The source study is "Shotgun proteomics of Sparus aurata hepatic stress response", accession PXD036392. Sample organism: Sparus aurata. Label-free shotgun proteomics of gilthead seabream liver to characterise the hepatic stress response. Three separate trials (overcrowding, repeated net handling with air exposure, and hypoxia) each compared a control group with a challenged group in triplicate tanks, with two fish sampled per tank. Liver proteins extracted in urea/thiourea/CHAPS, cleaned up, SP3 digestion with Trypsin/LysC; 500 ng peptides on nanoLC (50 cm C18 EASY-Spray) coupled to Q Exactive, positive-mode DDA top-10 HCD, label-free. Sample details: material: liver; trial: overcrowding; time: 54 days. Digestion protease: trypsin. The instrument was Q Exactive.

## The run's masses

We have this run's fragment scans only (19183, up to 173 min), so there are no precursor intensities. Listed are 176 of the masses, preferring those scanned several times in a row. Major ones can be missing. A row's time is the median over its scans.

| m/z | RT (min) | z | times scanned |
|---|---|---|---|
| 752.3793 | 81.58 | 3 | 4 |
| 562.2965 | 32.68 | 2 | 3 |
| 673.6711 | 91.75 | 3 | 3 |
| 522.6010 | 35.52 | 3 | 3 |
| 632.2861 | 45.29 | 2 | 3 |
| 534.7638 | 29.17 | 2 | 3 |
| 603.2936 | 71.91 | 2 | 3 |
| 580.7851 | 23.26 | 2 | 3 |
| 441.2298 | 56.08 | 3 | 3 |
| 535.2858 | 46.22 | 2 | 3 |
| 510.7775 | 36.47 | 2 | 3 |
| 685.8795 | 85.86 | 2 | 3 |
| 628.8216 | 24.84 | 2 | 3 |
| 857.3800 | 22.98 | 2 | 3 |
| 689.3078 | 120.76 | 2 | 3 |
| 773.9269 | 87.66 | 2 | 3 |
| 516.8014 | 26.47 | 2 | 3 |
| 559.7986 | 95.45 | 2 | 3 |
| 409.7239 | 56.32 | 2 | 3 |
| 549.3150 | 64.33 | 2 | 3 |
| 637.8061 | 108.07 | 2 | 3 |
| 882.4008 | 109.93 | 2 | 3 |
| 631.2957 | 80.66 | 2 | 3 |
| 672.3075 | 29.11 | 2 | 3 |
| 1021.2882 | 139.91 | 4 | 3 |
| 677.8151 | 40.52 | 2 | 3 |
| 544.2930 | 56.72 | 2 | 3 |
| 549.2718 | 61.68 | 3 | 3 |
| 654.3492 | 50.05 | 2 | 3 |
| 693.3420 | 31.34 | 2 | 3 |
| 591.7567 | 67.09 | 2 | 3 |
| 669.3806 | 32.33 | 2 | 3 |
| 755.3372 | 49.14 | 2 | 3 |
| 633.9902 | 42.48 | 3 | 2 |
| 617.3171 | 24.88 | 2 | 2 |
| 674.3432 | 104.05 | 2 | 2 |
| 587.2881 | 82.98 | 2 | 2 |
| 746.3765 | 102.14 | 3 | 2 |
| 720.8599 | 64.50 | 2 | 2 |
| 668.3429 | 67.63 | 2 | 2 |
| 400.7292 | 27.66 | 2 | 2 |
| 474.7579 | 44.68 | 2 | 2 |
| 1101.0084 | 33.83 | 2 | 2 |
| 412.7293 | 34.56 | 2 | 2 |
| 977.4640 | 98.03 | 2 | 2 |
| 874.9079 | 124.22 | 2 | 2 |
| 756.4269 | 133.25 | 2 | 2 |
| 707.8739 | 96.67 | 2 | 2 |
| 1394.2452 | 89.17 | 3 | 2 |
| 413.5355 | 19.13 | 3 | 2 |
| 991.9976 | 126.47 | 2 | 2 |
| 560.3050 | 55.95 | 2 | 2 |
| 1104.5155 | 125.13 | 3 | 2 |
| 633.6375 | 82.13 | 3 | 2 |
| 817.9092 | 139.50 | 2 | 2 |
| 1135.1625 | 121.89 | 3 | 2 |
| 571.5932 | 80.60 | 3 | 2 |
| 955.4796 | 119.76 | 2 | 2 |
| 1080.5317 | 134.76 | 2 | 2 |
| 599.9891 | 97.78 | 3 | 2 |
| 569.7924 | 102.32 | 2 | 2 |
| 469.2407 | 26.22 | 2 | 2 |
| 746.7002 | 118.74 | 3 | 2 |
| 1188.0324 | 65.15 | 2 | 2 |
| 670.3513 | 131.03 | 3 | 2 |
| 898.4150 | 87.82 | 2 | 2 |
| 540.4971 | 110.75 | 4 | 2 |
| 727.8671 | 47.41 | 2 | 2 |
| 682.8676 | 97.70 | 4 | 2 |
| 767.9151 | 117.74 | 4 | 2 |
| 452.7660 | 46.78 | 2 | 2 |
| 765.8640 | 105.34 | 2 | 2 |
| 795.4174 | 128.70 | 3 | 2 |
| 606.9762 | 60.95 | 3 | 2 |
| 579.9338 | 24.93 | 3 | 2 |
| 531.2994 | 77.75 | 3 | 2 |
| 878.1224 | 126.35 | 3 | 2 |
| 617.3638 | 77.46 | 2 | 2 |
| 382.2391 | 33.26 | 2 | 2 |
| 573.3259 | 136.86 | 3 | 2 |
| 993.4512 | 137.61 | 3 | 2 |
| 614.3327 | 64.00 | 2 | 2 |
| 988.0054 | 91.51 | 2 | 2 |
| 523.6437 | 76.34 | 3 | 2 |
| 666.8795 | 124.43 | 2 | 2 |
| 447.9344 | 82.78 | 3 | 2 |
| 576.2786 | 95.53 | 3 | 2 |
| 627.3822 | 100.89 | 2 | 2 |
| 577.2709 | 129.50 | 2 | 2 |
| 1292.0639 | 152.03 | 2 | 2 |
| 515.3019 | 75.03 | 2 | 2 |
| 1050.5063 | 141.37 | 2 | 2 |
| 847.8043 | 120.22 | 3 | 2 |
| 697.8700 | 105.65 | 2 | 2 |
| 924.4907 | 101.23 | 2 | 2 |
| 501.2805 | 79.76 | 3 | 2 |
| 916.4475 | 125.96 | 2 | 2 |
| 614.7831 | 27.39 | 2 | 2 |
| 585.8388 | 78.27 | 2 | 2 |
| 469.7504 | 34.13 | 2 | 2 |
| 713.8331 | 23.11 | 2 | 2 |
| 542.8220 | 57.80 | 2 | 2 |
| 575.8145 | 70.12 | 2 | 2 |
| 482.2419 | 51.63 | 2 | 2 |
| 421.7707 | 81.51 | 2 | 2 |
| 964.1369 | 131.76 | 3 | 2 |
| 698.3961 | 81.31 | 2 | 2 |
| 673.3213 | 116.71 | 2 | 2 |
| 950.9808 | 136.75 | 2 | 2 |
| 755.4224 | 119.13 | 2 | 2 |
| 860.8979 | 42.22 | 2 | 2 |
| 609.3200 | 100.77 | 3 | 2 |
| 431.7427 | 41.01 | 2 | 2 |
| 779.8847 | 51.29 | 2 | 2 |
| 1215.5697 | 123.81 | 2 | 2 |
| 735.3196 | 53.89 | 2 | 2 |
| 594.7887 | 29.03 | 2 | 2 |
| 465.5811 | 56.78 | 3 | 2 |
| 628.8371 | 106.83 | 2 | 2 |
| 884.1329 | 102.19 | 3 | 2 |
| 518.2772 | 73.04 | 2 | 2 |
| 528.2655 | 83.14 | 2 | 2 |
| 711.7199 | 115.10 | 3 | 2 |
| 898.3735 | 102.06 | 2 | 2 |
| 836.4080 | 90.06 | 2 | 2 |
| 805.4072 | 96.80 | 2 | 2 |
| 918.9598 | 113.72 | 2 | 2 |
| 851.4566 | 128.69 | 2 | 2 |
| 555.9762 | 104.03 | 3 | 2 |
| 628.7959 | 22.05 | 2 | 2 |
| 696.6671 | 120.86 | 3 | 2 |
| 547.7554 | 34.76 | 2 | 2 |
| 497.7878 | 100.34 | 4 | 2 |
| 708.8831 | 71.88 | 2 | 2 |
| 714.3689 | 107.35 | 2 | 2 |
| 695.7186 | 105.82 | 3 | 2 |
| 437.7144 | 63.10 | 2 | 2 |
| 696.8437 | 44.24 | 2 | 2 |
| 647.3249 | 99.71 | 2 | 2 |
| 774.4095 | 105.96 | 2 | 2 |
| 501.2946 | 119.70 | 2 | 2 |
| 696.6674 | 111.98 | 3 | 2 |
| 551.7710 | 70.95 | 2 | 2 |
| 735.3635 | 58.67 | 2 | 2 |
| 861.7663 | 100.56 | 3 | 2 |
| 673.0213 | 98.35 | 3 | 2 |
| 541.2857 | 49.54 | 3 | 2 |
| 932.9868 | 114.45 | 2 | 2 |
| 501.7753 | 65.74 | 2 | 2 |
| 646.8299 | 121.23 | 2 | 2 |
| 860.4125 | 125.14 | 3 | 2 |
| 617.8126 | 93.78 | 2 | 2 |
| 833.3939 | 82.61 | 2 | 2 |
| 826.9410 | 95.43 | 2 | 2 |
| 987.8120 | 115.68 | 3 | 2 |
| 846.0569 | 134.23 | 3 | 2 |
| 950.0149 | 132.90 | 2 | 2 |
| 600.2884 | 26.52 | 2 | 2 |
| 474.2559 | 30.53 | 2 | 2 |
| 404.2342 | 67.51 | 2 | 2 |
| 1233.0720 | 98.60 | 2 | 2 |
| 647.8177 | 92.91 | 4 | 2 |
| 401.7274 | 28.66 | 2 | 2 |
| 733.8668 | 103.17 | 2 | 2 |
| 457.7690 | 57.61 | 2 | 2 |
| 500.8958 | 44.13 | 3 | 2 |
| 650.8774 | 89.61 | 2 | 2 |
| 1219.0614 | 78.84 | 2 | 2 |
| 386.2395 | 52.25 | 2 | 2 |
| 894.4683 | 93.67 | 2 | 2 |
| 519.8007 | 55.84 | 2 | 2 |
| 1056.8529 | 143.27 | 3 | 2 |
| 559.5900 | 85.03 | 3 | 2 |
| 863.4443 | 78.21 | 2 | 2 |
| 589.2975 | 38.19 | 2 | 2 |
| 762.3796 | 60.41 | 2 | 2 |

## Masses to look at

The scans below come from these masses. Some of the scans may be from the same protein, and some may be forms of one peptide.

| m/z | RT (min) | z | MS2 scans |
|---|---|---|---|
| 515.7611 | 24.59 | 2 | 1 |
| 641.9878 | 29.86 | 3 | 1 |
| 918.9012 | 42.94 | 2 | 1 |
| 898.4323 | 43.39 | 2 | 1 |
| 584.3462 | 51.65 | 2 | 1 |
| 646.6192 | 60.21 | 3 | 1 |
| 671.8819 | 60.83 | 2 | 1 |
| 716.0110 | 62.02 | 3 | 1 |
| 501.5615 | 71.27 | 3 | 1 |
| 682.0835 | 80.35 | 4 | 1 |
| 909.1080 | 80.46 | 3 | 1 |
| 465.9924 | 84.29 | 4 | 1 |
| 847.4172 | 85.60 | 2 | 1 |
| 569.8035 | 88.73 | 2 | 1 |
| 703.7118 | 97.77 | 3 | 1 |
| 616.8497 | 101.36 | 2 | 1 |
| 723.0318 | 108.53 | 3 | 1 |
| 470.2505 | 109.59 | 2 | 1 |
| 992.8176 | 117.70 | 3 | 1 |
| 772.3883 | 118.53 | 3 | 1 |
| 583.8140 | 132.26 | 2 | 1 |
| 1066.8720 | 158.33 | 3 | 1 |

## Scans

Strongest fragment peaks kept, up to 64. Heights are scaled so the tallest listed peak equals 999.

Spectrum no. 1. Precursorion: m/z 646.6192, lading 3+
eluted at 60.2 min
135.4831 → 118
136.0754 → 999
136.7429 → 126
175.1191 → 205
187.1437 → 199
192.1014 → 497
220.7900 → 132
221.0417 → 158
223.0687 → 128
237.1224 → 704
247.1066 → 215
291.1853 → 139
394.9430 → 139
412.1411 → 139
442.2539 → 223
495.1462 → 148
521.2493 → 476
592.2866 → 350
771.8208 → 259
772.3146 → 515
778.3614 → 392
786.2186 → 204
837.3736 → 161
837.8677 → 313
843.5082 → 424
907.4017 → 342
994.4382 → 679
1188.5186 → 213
Peptide call: YTIQDEGHSEWASC[Carbamidomethyl]VR (confidence 0.99)
Protein: Small ribosomal subunit protein RACK1 (RACK1, A0A671VDH3)
Fragment assignments:
mz,ion
136.08,immonium Y
175.12,y1
237.12,a2
247.11,b2-H2O
521.25,y4
592.29,y5
771.82,y13-H2O++
772.31,y13-NH3++
778.36,y6
837.37,y14++
837.87,y14++ 13C
907.40,y7
994.44,y8
1188.52,y10

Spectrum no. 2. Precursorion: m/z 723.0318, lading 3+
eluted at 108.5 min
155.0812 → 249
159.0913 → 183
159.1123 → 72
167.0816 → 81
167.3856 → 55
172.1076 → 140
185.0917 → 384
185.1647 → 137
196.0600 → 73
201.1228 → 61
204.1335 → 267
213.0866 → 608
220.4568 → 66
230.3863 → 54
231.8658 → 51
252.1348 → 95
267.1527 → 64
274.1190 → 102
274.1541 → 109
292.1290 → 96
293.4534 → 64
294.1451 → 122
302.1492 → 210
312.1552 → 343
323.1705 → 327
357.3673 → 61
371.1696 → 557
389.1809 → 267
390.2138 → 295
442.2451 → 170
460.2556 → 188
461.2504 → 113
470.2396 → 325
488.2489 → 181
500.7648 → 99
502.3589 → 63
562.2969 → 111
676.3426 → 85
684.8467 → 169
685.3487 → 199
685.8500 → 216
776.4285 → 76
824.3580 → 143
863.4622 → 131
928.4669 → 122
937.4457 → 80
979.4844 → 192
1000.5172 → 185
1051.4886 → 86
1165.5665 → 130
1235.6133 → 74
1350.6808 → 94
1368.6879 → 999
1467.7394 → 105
Peptide call: DPVPGFSVPAAEHSTITAWGK (confidence 0.99)
Protein: Nicotinamide phosphoribosyltransferase (NAMPT, A0A671Z1X5)
Fragment assignments:
mz,ion
155.08,internal-PG
159.09,immonium W
185.09,a2
204.13,y2
213.09,b2
274.12,internal-GFS-H2O
292.13,internal-GFS
294.15,b3-H2O
302.15,internal-PGF
312.16,b3
389.18,internal-PGFS
390.21,y3
461.25,y4
488.25,internal-PGFSV
500.76,y9++
562.30,y5
684.85,y13++
685.35,y13++ 13C
685.85,y13++ 13C2
776.43,y7
863.46,y8
928.47,y18++
1000.52,y9
1350.68,y13-H2O
1368.69,y13

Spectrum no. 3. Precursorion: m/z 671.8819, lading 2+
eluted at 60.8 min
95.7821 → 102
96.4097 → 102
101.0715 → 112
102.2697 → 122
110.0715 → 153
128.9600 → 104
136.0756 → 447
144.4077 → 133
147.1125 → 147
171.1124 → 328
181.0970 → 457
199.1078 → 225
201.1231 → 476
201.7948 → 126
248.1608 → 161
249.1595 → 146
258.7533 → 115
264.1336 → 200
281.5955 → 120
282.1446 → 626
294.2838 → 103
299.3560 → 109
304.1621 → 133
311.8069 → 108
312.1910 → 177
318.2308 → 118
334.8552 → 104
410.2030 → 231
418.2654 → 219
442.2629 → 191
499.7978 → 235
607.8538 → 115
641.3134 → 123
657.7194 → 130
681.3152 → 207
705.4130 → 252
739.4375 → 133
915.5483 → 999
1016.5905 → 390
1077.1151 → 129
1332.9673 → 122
Peptide call: GAPTTPLTSVAVTK (confidence 0.99)
Protein: aldehyde dehydrogenase (NAD(+)) (ALDH7A1, A0A671URL5)
Fragment assignments:
mz,ion
101.07,a2
147.11,y1
248.16,y2
312.19,internal-TPL
410.20,b5-H2O
418.27,y4
499.80,y10-H2O++
607.85,y12++
705.41,y7
915.55,y9
1016.59,y10

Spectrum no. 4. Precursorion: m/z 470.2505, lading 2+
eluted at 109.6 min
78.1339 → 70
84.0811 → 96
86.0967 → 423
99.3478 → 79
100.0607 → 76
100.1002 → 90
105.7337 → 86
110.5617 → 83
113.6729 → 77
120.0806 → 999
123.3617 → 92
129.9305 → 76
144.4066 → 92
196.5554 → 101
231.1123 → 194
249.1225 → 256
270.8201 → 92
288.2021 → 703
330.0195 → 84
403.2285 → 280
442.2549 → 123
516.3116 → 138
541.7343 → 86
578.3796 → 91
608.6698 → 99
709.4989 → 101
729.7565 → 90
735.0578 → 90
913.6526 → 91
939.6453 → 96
Peptide call: EFFIDLR (confidence 0.95)
Protein: Complement C3-like (LOC115582874, A0A671YQN5)
Fragment assignments:
mz,ion
86.10,immonium L/I
120.08,immonium F
249.12,a2
288.20,y2
403.23,y3
516.31,y4

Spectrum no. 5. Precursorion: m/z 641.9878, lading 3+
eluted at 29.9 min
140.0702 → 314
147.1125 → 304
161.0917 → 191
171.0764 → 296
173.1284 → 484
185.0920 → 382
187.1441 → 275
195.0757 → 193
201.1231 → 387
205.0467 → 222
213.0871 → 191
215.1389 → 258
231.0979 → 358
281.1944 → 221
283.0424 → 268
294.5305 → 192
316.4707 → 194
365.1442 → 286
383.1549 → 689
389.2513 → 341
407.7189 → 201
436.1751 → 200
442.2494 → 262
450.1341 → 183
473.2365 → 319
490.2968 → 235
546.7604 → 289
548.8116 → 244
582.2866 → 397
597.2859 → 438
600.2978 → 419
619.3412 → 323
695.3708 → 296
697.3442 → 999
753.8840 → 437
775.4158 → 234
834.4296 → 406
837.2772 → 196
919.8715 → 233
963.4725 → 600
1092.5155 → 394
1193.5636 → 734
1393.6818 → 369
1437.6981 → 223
Peptide call: QTSTLSLTEENTETNKK (confidence 0.99)
Protein: Starch-binding domain-containing protein 1 (stbd1, A0A671W389)
Fragment assignments:
mz,ion
147.11,y1
173.13,internal-LS-CO
187.14,internal-TL-CO
201.12,internal-LS
213.09,b2-NH3
215.14,internal-TL
231.10,internal-TE
389.25,y3
473.24,y8-H2O++
490.30,y4
546.76,y9++
597.29,y10++
600.30,b6-H2O
619.34,y5
697.34,y12++
753.88,y13++
834.43,y7
963.47,y8
1092.52,y9
1193.56,y10
1393.68,y12

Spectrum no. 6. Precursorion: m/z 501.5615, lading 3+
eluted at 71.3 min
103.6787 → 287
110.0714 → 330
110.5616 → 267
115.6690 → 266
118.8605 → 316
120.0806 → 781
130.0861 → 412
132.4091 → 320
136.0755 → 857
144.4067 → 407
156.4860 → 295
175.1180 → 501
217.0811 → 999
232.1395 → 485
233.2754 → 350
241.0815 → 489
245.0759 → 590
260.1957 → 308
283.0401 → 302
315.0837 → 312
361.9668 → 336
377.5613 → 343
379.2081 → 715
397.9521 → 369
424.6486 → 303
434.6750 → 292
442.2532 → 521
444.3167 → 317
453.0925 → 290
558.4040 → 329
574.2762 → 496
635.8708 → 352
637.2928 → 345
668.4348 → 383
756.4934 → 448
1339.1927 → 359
Peptide call: FFHAAYEEEFGR (confidence 0.90)
Protein: Eukaryotic translation initiation factor 3 subunit I (EIF3I, A0A671THB7)
Fragment assignments:
mz,ion
110.07,immonium H
120.08,immonium F
136.08,immonium Y
175.12,y1
232.14,y2
379.21,y3
574.28,b5
637.29,y5

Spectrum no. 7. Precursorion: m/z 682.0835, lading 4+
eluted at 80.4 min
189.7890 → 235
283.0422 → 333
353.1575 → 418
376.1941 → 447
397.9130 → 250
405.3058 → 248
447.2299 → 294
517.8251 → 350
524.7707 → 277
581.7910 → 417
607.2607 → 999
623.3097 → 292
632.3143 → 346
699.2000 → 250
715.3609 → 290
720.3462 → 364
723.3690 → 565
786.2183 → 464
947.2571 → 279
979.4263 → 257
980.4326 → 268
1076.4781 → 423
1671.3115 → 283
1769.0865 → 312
Peptide call: TNHIGHAGFLNTVTVSPDGSLC[Carbamidomethyl]ASGGR (confidence 0.90)
Protein: Small ribosomal subunit protein RACK1 (RACK1, A0A671VDH3)
Fragment assignments:
mz,ion
353.16,b3
376.19,y4
447.23,y5
524.77,b10++
581.79,b11++
607.26,y6
623.31,b12-H2O++
632.31,b12++
720.35,y7
723.37,b14-H2O++
979.43,y10
980.43,y10 13C
1076.48,y11

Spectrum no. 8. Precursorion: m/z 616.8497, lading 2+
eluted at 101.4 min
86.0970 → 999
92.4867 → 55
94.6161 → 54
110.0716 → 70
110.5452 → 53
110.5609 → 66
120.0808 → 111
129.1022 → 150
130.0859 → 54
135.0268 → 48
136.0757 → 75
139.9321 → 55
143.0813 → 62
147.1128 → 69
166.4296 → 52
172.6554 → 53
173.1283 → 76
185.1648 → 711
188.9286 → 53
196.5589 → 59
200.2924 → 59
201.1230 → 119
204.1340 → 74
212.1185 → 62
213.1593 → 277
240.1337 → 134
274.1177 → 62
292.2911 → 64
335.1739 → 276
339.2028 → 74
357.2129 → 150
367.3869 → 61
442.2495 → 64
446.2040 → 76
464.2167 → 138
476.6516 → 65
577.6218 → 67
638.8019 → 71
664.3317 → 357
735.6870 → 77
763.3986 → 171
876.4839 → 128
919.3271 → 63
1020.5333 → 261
Peptide call: VLGSLVSLEMGK (confidence 0.99)
Protein: aldehyde dehydrogenase (NAD(+)) (ALDH7A1, A0A671URL5)
Fragment assignments:
mz,ion
86.10,immonium L/I
129.10,y1-H2O
130.09,y1-NH3
147.11,y1
173.13,internal-SL-CO
185.16,a2
201.12,internal-SL
204.13,y2
213.16,b2
335.17,y3
339.20,b4-H2O
357.21,b4
446.20,y4-H2O
464.22,y4
664.33,y6
763.40,y7
876.48,y8
1020.53,y10

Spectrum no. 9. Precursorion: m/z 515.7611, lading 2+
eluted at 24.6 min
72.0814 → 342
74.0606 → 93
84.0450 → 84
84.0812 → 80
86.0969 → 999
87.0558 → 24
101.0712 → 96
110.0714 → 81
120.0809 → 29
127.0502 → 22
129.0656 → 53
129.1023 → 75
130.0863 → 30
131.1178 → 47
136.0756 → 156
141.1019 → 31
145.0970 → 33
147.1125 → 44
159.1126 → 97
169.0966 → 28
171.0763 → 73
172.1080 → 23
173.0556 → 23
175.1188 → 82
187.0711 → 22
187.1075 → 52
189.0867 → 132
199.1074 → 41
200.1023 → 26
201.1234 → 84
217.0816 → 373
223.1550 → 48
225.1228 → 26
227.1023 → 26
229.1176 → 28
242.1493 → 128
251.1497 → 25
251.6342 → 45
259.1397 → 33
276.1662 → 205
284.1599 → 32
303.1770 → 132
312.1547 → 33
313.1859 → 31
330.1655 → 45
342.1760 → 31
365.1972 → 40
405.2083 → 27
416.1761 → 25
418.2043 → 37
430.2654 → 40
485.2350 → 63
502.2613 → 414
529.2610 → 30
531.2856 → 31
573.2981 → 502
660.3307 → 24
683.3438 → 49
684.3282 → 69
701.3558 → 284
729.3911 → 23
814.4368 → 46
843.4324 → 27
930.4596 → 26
Peptide call: TDIQAPETR (confidence 0.99)
Protein: Starch-binding domain-containing protein 1 (stbd1, A0A671W389)
Fragment assignments:
mz,ion
74.06,a1
84.05,immonium E-H2O
86.10,immonium L/I
101.07,immonium Q
141.10,internal-AP-CO
169.10,internal-AP
172.11,internal-QA-CO
175.12,y1
189.09,a2
199.11,internal-PE-CO
200.10,internal-QA
201.12,internal-DI-CO
217.08,b2
227.10,internal-PE
229.12,internal-DI
242.15,internal-IQ
251.63,y4++
259.14,y2-NH3
276.17,y2
312.15,b3-H2O
313.19,internal-IQA
330.17,b3
342.18,y6-H2O++
405.21,y3
485.24,y4-NH3
502.26,y4
529.26,b5
573.30,y5
683.34,y6-H2O
684.33,y6-NH3
701.36,y6
814.44,y7

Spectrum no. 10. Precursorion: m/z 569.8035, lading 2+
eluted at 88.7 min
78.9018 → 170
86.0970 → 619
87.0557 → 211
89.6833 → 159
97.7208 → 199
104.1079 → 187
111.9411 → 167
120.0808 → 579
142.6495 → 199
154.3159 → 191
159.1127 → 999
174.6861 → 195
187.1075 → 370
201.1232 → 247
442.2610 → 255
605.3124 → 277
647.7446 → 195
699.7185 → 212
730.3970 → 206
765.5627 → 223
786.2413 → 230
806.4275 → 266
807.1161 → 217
Peptide call: SVFSISLEEK (confidence 0.60)
Protein: Leucine--tRNA ligase, cytoplasmic (LARS1, A0A671UWT6), if the peptide is right
Fragment assignments:
mz,ion
86.10,immonium L/I
120.08,immonium F
159.11,a2
187.11,b2
201.12,internal-SI
605.31,y5

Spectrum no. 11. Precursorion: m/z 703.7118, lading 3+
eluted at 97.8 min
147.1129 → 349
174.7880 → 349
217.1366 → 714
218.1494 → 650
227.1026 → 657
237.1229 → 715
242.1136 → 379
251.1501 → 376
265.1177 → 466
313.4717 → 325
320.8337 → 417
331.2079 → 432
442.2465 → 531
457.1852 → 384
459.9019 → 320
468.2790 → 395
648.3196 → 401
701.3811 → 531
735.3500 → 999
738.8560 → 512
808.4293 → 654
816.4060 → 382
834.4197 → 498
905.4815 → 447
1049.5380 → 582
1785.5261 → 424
Peptide call: HLSVSVNAPSGLLVSTVDDAK (confidence 0.90)
Protein: Transmembrane p24 trafficking protein 6 (TMED6, A0A671U725)
Fragment assignments:
mz,ion
147.11,y1
218.15,y2
242.11,internal-PSG
251.15,b2
468.28,internal-PSGLL
648.32,y6
735.35,y7
808.43,b8
816.41,y8-H2O
834.42,y8
905.48,b9
1049.54,b11

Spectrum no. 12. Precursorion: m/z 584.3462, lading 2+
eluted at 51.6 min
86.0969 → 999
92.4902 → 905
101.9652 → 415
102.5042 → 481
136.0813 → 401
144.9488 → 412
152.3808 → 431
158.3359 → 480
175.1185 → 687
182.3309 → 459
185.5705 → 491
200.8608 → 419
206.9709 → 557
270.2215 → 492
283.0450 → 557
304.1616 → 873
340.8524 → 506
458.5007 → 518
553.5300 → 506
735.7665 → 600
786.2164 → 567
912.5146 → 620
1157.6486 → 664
Peptide call: RVPVLGLEER (confidence 0.90)
Protein: Leucine--tRNA ligase, cytoplasmic (LARS1, A0A671UWT6)
Fragment assignments:
mz,ion
86.10,immonium L/I
175.12,y1
304.16,y2
912.51,y8

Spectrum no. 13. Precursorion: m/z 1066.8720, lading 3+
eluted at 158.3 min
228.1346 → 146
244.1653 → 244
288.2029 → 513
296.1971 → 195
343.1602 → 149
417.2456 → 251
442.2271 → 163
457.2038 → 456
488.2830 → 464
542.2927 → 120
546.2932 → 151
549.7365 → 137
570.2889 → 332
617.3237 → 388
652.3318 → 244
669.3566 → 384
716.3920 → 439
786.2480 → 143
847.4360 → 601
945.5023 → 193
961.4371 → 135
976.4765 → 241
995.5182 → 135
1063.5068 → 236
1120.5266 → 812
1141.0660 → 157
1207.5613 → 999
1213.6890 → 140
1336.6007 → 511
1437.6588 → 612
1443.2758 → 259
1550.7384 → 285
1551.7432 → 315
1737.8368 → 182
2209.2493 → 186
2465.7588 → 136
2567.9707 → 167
Peptide call: NINDLVGSSIYVAVSVLTESGSEM[Oxidation]VEAELR picked at isotope +1 (confidence 0.90)
Protein: a variant or close relative of Complement C3-like (LOC115582874, A0A671YQN5)
Fragment assignments:
mz,ion
228.13,b2
288.20,y2
343.16,internal-IND
417.25,y3
442.23,internal-NDLV
457.20,b4
488.28,y4
542.29,a5
570.29,b5
617.32,y5
652.33,b6-NH3
669.36,b6
716.39,y6
995.52,b10-H2O
1141.07,y21-NH3++

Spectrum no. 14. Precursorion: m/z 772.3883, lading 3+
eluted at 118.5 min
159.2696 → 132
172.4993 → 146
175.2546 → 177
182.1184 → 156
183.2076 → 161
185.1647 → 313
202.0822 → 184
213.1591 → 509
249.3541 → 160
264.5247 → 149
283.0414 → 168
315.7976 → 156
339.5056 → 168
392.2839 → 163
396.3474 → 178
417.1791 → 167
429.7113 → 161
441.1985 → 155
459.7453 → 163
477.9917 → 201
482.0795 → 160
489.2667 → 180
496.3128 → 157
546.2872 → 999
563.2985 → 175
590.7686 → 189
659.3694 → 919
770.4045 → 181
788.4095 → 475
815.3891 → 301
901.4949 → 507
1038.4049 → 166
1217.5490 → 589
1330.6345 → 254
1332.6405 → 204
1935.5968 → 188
Peptide call: SNNYIHIGVDTAELELGDNLK (confidence 0.90)
Protein: Complement C3-like (LOC115582874, A0A671YQN5)
Fragment assignments:
mz,ion
202.08,b2
489.27,y4
546.29,y5
659.37,y6
770.40,y7-H2O
788.41,y7
901.49,y8

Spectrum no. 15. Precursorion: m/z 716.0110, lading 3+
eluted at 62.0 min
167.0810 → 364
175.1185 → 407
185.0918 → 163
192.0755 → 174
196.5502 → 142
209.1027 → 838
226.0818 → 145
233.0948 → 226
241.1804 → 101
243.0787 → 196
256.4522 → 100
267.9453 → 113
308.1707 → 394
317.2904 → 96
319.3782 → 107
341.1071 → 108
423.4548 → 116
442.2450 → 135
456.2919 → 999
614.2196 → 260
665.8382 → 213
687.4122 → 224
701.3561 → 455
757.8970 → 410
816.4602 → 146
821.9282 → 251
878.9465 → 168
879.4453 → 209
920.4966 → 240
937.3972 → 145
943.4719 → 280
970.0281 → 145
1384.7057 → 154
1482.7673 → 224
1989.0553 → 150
Peptide call: EMENQLADRNEESLQLAR (confidence 0.99)
Protein: Complement C3-like (LOC115582874, A0A671YQN5)
Fragment assignments:
mz,ion
175.12,y1
233.09,a2
243.08,b2-H2O
614.22,b5-H2O
665.84,y11++
687.41,y6
701.36,y12++
757.90,y13++
816.46,y7
821.93,y14++
878.95,y15++
879.45,y15++ 13C
943.47,y16++

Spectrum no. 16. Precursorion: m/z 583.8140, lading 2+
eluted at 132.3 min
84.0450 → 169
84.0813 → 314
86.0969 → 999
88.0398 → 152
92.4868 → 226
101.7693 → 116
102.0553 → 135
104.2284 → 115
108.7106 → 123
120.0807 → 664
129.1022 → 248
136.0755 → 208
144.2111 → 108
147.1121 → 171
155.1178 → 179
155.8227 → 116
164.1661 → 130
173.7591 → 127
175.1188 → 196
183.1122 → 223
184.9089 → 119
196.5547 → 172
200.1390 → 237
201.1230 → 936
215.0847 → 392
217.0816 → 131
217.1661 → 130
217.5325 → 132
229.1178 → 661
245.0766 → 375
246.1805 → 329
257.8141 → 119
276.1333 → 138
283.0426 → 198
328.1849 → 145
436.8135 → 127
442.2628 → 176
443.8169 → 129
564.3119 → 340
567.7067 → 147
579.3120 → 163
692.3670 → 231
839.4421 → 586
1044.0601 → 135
Peptide call: DLVFQFIER (confidence 0.99)
Protein: Leucine--tRNA ligase, cytoplasmic (LARS1, A0A671UWT6)
Fragment assignments:
mz,ion
84.05,immonium E-H2O
86.10,immonium L/I
88.04,a1
102.06,immonium E
120.08,immonium F
175.12,y1
201.12,a2
229.12,b2
276.13,internal-FQ
328.18,b3
564.31,y4
692.37,y5
839.44,y6

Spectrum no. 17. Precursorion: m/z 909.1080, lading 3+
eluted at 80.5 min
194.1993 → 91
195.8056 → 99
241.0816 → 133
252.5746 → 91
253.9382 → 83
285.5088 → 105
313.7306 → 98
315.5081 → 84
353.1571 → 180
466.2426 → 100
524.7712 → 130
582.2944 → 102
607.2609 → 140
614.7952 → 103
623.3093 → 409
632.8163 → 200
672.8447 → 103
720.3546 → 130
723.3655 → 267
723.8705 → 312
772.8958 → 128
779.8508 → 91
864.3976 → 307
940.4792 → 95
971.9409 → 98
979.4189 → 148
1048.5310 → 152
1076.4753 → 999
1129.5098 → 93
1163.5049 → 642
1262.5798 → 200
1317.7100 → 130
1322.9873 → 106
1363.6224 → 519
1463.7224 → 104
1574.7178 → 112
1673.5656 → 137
The same neutral mass as scan 7, in a different charge state and at about the same time. The peaks in common include scan 7's b3, b10++, y6, y7, y10 and y11.
Peptide call: TNHIGHAGFLNTVTVSPDGSLC[Carbamidomethyl]ASGGR (confidence 0.90)
Protein: Small ribosomal subunit protein RACK1 (RACK1, A0A671VDH3)
Fragment assignments:
mz,ion
353.16,b3
466.24,b4
524.77,b10++
607.26,y6
623.31,b12-H2O++
672.84,b13-H2O++
720.35,y7
723.37,b14-H2O++
723.87,b14-H2O++ 13C
772.90,b15-H2O++
864.40,y9
979.42,y10
1048.53,b10
1076.48,y11
1163.50,y12
1262.58,y13
1363.62,y14
1463.72,b14

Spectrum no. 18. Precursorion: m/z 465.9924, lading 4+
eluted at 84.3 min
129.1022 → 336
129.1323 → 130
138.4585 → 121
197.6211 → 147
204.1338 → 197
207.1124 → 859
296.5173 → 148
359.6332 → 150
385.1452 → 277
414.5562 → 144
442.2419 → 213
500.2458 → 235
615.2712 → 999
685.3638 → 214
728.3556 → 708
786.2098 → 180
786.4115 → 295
Peptide call: DERVDLLSFTGSTHVGK (confidence 0.90)
Protein: aldehyde dehydrogenase (NAD(+)) (ALDH7A1, A0A671URL5)
Fragment assignments:
mz,ion
129.10,y1-H2O
204.13,y2
500.25,b4
615.27,b5
685.36,y7
728.36,b6
786.41,y8

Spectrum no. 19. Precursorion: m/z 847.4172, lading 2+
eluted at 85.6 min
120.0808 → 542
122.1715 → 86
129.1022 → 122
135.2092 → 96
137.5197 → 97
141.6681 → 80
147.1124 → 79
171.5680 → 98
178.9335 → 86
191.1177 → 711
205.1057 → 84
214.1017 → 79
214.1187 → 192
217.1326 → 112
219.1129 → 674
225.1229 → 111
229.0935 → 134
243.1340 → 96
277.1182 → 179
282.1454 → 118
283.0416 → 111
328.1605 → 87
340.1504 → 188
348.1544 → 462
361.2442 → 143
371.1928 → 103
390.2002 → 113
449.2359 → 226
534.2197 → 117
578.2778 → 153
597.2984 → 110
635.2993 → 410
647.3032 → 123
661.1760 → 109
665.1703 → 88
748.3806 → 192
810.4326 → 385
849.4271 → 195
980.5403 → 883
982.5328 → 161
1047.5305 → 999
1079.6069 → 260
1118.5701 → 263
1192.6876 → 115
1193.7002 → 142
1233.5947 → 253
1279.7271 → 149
Peptide call: AFELDAPTTIGESTNK (confidence 0.99)
Protein: Leucine--tRNA ligase, cytoplasmic (LARS1, A0A671UWT6)
Fragment assignments:
mz,ion
120.08,immonium F
129.10,y1-H2O
147.11,y1
191.12,a2
219.11,b2
225.12,internal-EL-H2O
243.13,internal-EL
277.12,internal-FE
348.15,b3
371.19,internal-APTT
390.20,internal-FEL
449.24,y4
578.28,y5
635.30,y6
647.30,b6
748.38,y7
849.43,y8
1047.53,y10
1118.57,y11
1233.59,y12

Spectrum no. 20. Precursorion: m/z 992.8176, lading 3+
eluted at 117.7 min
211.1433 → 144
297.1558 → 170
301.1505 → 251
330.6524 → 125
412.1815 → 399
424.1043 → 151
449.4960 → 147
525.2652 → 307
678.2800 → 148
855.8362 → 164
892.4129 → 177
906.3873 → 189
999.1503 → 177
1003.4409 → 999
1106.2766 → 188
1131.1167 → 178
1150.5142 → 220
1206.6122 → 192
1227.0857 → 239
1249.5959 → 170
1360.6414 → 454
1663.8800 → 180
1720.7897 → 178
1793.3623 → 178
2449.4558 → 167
Peptide call: DPAQILSPSDHGVGIEPIFPENTGNSER (confidence 0.60)
Protein: Tripeptidyl-peptidase 2 (TPP2, A0A671TKE1), if the peptide is right
Fragment assignments:
mz,ion
211.14,internal-PI
297.16,internal-PAQ
412.18,b4
525.27,b5
906.39,y8
1003.44,y9
1150.51,y10
1360.64,y12

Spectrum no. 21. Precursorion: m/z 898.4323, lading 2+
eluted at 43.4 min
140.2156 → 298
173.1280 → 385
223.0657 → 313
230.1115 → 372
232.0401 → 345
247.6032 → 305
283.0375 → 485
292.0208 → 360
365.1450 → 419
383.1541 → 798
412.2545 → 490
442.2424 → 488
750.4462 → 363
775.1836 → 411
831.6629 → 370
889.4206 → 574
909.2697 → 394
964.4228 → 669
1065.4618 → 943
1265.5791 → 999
Against scan 5, the neutral mass is about 128.09 Da lighter. Shifted by that mass: scan 5's y9 to 964.42 (y8 here), y10 to 1065.46 (y9 here), y12 to 1265.58 (y11 here).
Peptide call: QTSTLSLTEENTETNK (confidence 0.90)
Protein: Starch-binding domain-containing protein 1 (stbd1, A0A671W389)
Fragment assignments:
mz,ion
230.11,b2
889.42,parent-H2O++
964.42,y8
1065.46,y9
1265.58,y11

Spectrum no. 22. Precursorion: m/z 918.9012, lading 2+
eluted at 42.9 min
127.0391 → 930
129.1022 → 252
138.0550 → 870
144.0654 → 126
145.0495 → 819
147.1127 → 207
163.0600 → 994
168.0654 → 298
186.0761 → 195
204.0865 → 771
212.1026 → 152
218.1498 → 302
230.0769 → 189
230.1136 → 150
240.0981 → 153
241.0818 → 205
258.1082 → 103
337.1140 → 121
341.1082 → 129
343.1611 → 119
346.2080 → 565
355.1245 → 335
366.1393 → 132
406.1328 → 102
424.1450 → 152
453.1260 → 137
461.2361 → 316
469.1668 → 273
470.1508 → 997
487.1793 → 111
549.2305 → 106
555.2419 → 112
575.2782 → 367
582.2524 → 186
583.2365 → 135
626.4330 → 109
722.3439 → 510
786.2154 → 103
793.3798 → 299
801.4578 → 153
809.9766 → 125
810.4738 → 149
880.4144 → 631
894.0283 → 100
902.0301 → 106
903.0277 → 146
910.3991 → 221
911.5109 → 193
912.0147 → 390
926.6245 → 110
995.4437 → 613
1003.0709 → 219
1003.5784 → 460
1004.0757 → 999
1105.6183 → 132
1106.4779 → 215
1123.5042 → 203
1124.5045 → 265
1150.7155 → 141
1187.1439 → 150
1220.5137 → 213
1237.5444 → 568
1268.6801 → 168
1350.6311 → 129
Peptide call: QENDLNQDSAFNDGAAK (confidence 0.99)
Protein: Starch-binding domain-containing protein 1 (stbd1, A0A671W389)
Fragment assignments:
mz,ion
129.10,y1-H2O
147.11,y1
218.15,y2
230.08,internal-ND
230.11,a2
240.10,b2-H2O
241.08,b2-NH3
258.11,b2
343.16,internal-NDL
346.21,y4
355.12,b3-NH3
461.24,y5
469.17,b4-H2O
470.15,b4-NH3
487.18,b4
575.28,y6
582.25,b5-H2O
583.24,b5-NH3
722.34,y7
793.38,y8
880.41,y9
995.44,y10
1106.48,y11-NH3
1123.50,y11
1124.50,y11 13C
1220.51,y12-NH3
1237.54,y12
1350.63,y13

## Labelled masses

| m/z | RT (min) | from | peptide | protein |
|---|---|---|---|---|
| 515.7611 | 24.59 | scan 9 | TDIQAPETR | stbd1 |
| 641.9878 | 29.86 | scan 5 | QTSTLSLTEENTETNKK | stbd1 |
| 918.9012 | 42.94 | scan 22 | QENDLNQDSAFNDGAAK | stbd1 |
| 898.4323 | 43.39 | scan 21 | QTSTLSLTEENTETNK | stbd1 |
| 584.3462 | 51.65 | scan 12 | RVPVLGLEER | LARS1 |
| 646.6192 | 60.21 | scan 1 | YTIQDEGHSEWASC[Carbamidomethyl]VR | RACK1 |
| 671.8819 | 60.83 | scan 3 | GAPTTPLTSVAVTK | ALDH7A1 |
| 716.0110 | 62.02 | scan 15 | EMENQLADRNEESLQLAR | Complement C3-like (A0A671YQN5) |
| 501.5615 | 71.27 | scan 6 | FFHAAYEEEFGR | EIF3I |
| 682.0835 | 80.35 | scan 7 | TNHIGHAGFLNTVTVSPDGSLC[Carbamidomethyl]ASGGR | RACK1 |
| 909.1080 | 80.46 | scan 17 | TNHIGHAGFLNTVTVSPDGSLC[Carbamidomethyl]ASGGR | RACK1 |
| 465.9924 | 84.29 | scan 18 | DERVDLLSFTGSTHVGK | ALDH7A1 |
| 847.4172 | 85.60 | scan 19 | AFELDAPTTIGESTNK | LARS1 |
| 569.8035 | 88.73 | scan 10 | SVFSISLEEK (uncertain) | LARS1, if the peptide is right |
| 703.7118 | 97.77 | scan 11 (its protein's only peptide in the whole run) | HLSVSVNAPSGLLVSTVDDAK | TMED6 (rests on one peptide) |
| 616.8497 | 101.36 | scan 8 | VLGSLVSLEMGK | ALDH7A1 |
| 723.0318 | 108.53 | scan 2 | DPVPGFSVPAAEHSTITAWGK | NAMPT |
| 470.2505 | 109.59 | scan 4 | EFFIDLR | Complement C3-like (A0A671YQN5) |
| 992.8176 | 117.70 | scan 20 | DPAQILSPSDHGVGIEPIFPENTGNSER (uncertain) | TPP2, if the peptide is right |
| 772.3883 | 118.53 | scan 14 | SNNYIHIGVDTAELELGDNLK | Complement C3-like (A0A671YQN5) |
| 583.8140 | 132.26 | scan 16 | DLVFQFIER | LARS1 |
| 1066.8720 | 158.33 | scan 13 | NINDLVGSSIYVAVSVLTESGSEM[Oxidation]VEAELR picked at isotope +1 | a variant or close relative of Complement C3-like (A0A671YQN5) |

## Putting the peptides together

- Scans 1, 7 and 17: 2 peptides of Small ribosomal subunit protein RACK1 (RACK1, A0A671VDH3). These scans cover residues 140-155 and 186-212 of its 317 residues.
- Scans 3, 8 and 18: 3 peptides of aldehyde dehydrogenase (NAD(+)) (ALDH7A1, A0A671URL5). These scans cover residues 118-129, 210-223 and 255-271 of its 467 residues.
- Scans 4, 13, 14 and 15: 4 peptides of Complement C3-like (LOC115582874, A0A671YQN5) or of its close relatives.
- Scans 5, 9, 21 and 22: 4 peptides of Starch-binding domain-containing protein 1 (stbd1, A0A671W389). These scans cover residues 124-132, 572-588 and 1093-1109 of its 1215 residues.
- Scans 12, 16 and 19: 3 peptides of Leucine--tRNA ligase, cytoplasmic (LARS1, A0A671UWT6). These scans cover residues 29-44, 856-864 and 1137-1146 of its 1186 residues. Scan 10 may belong here too.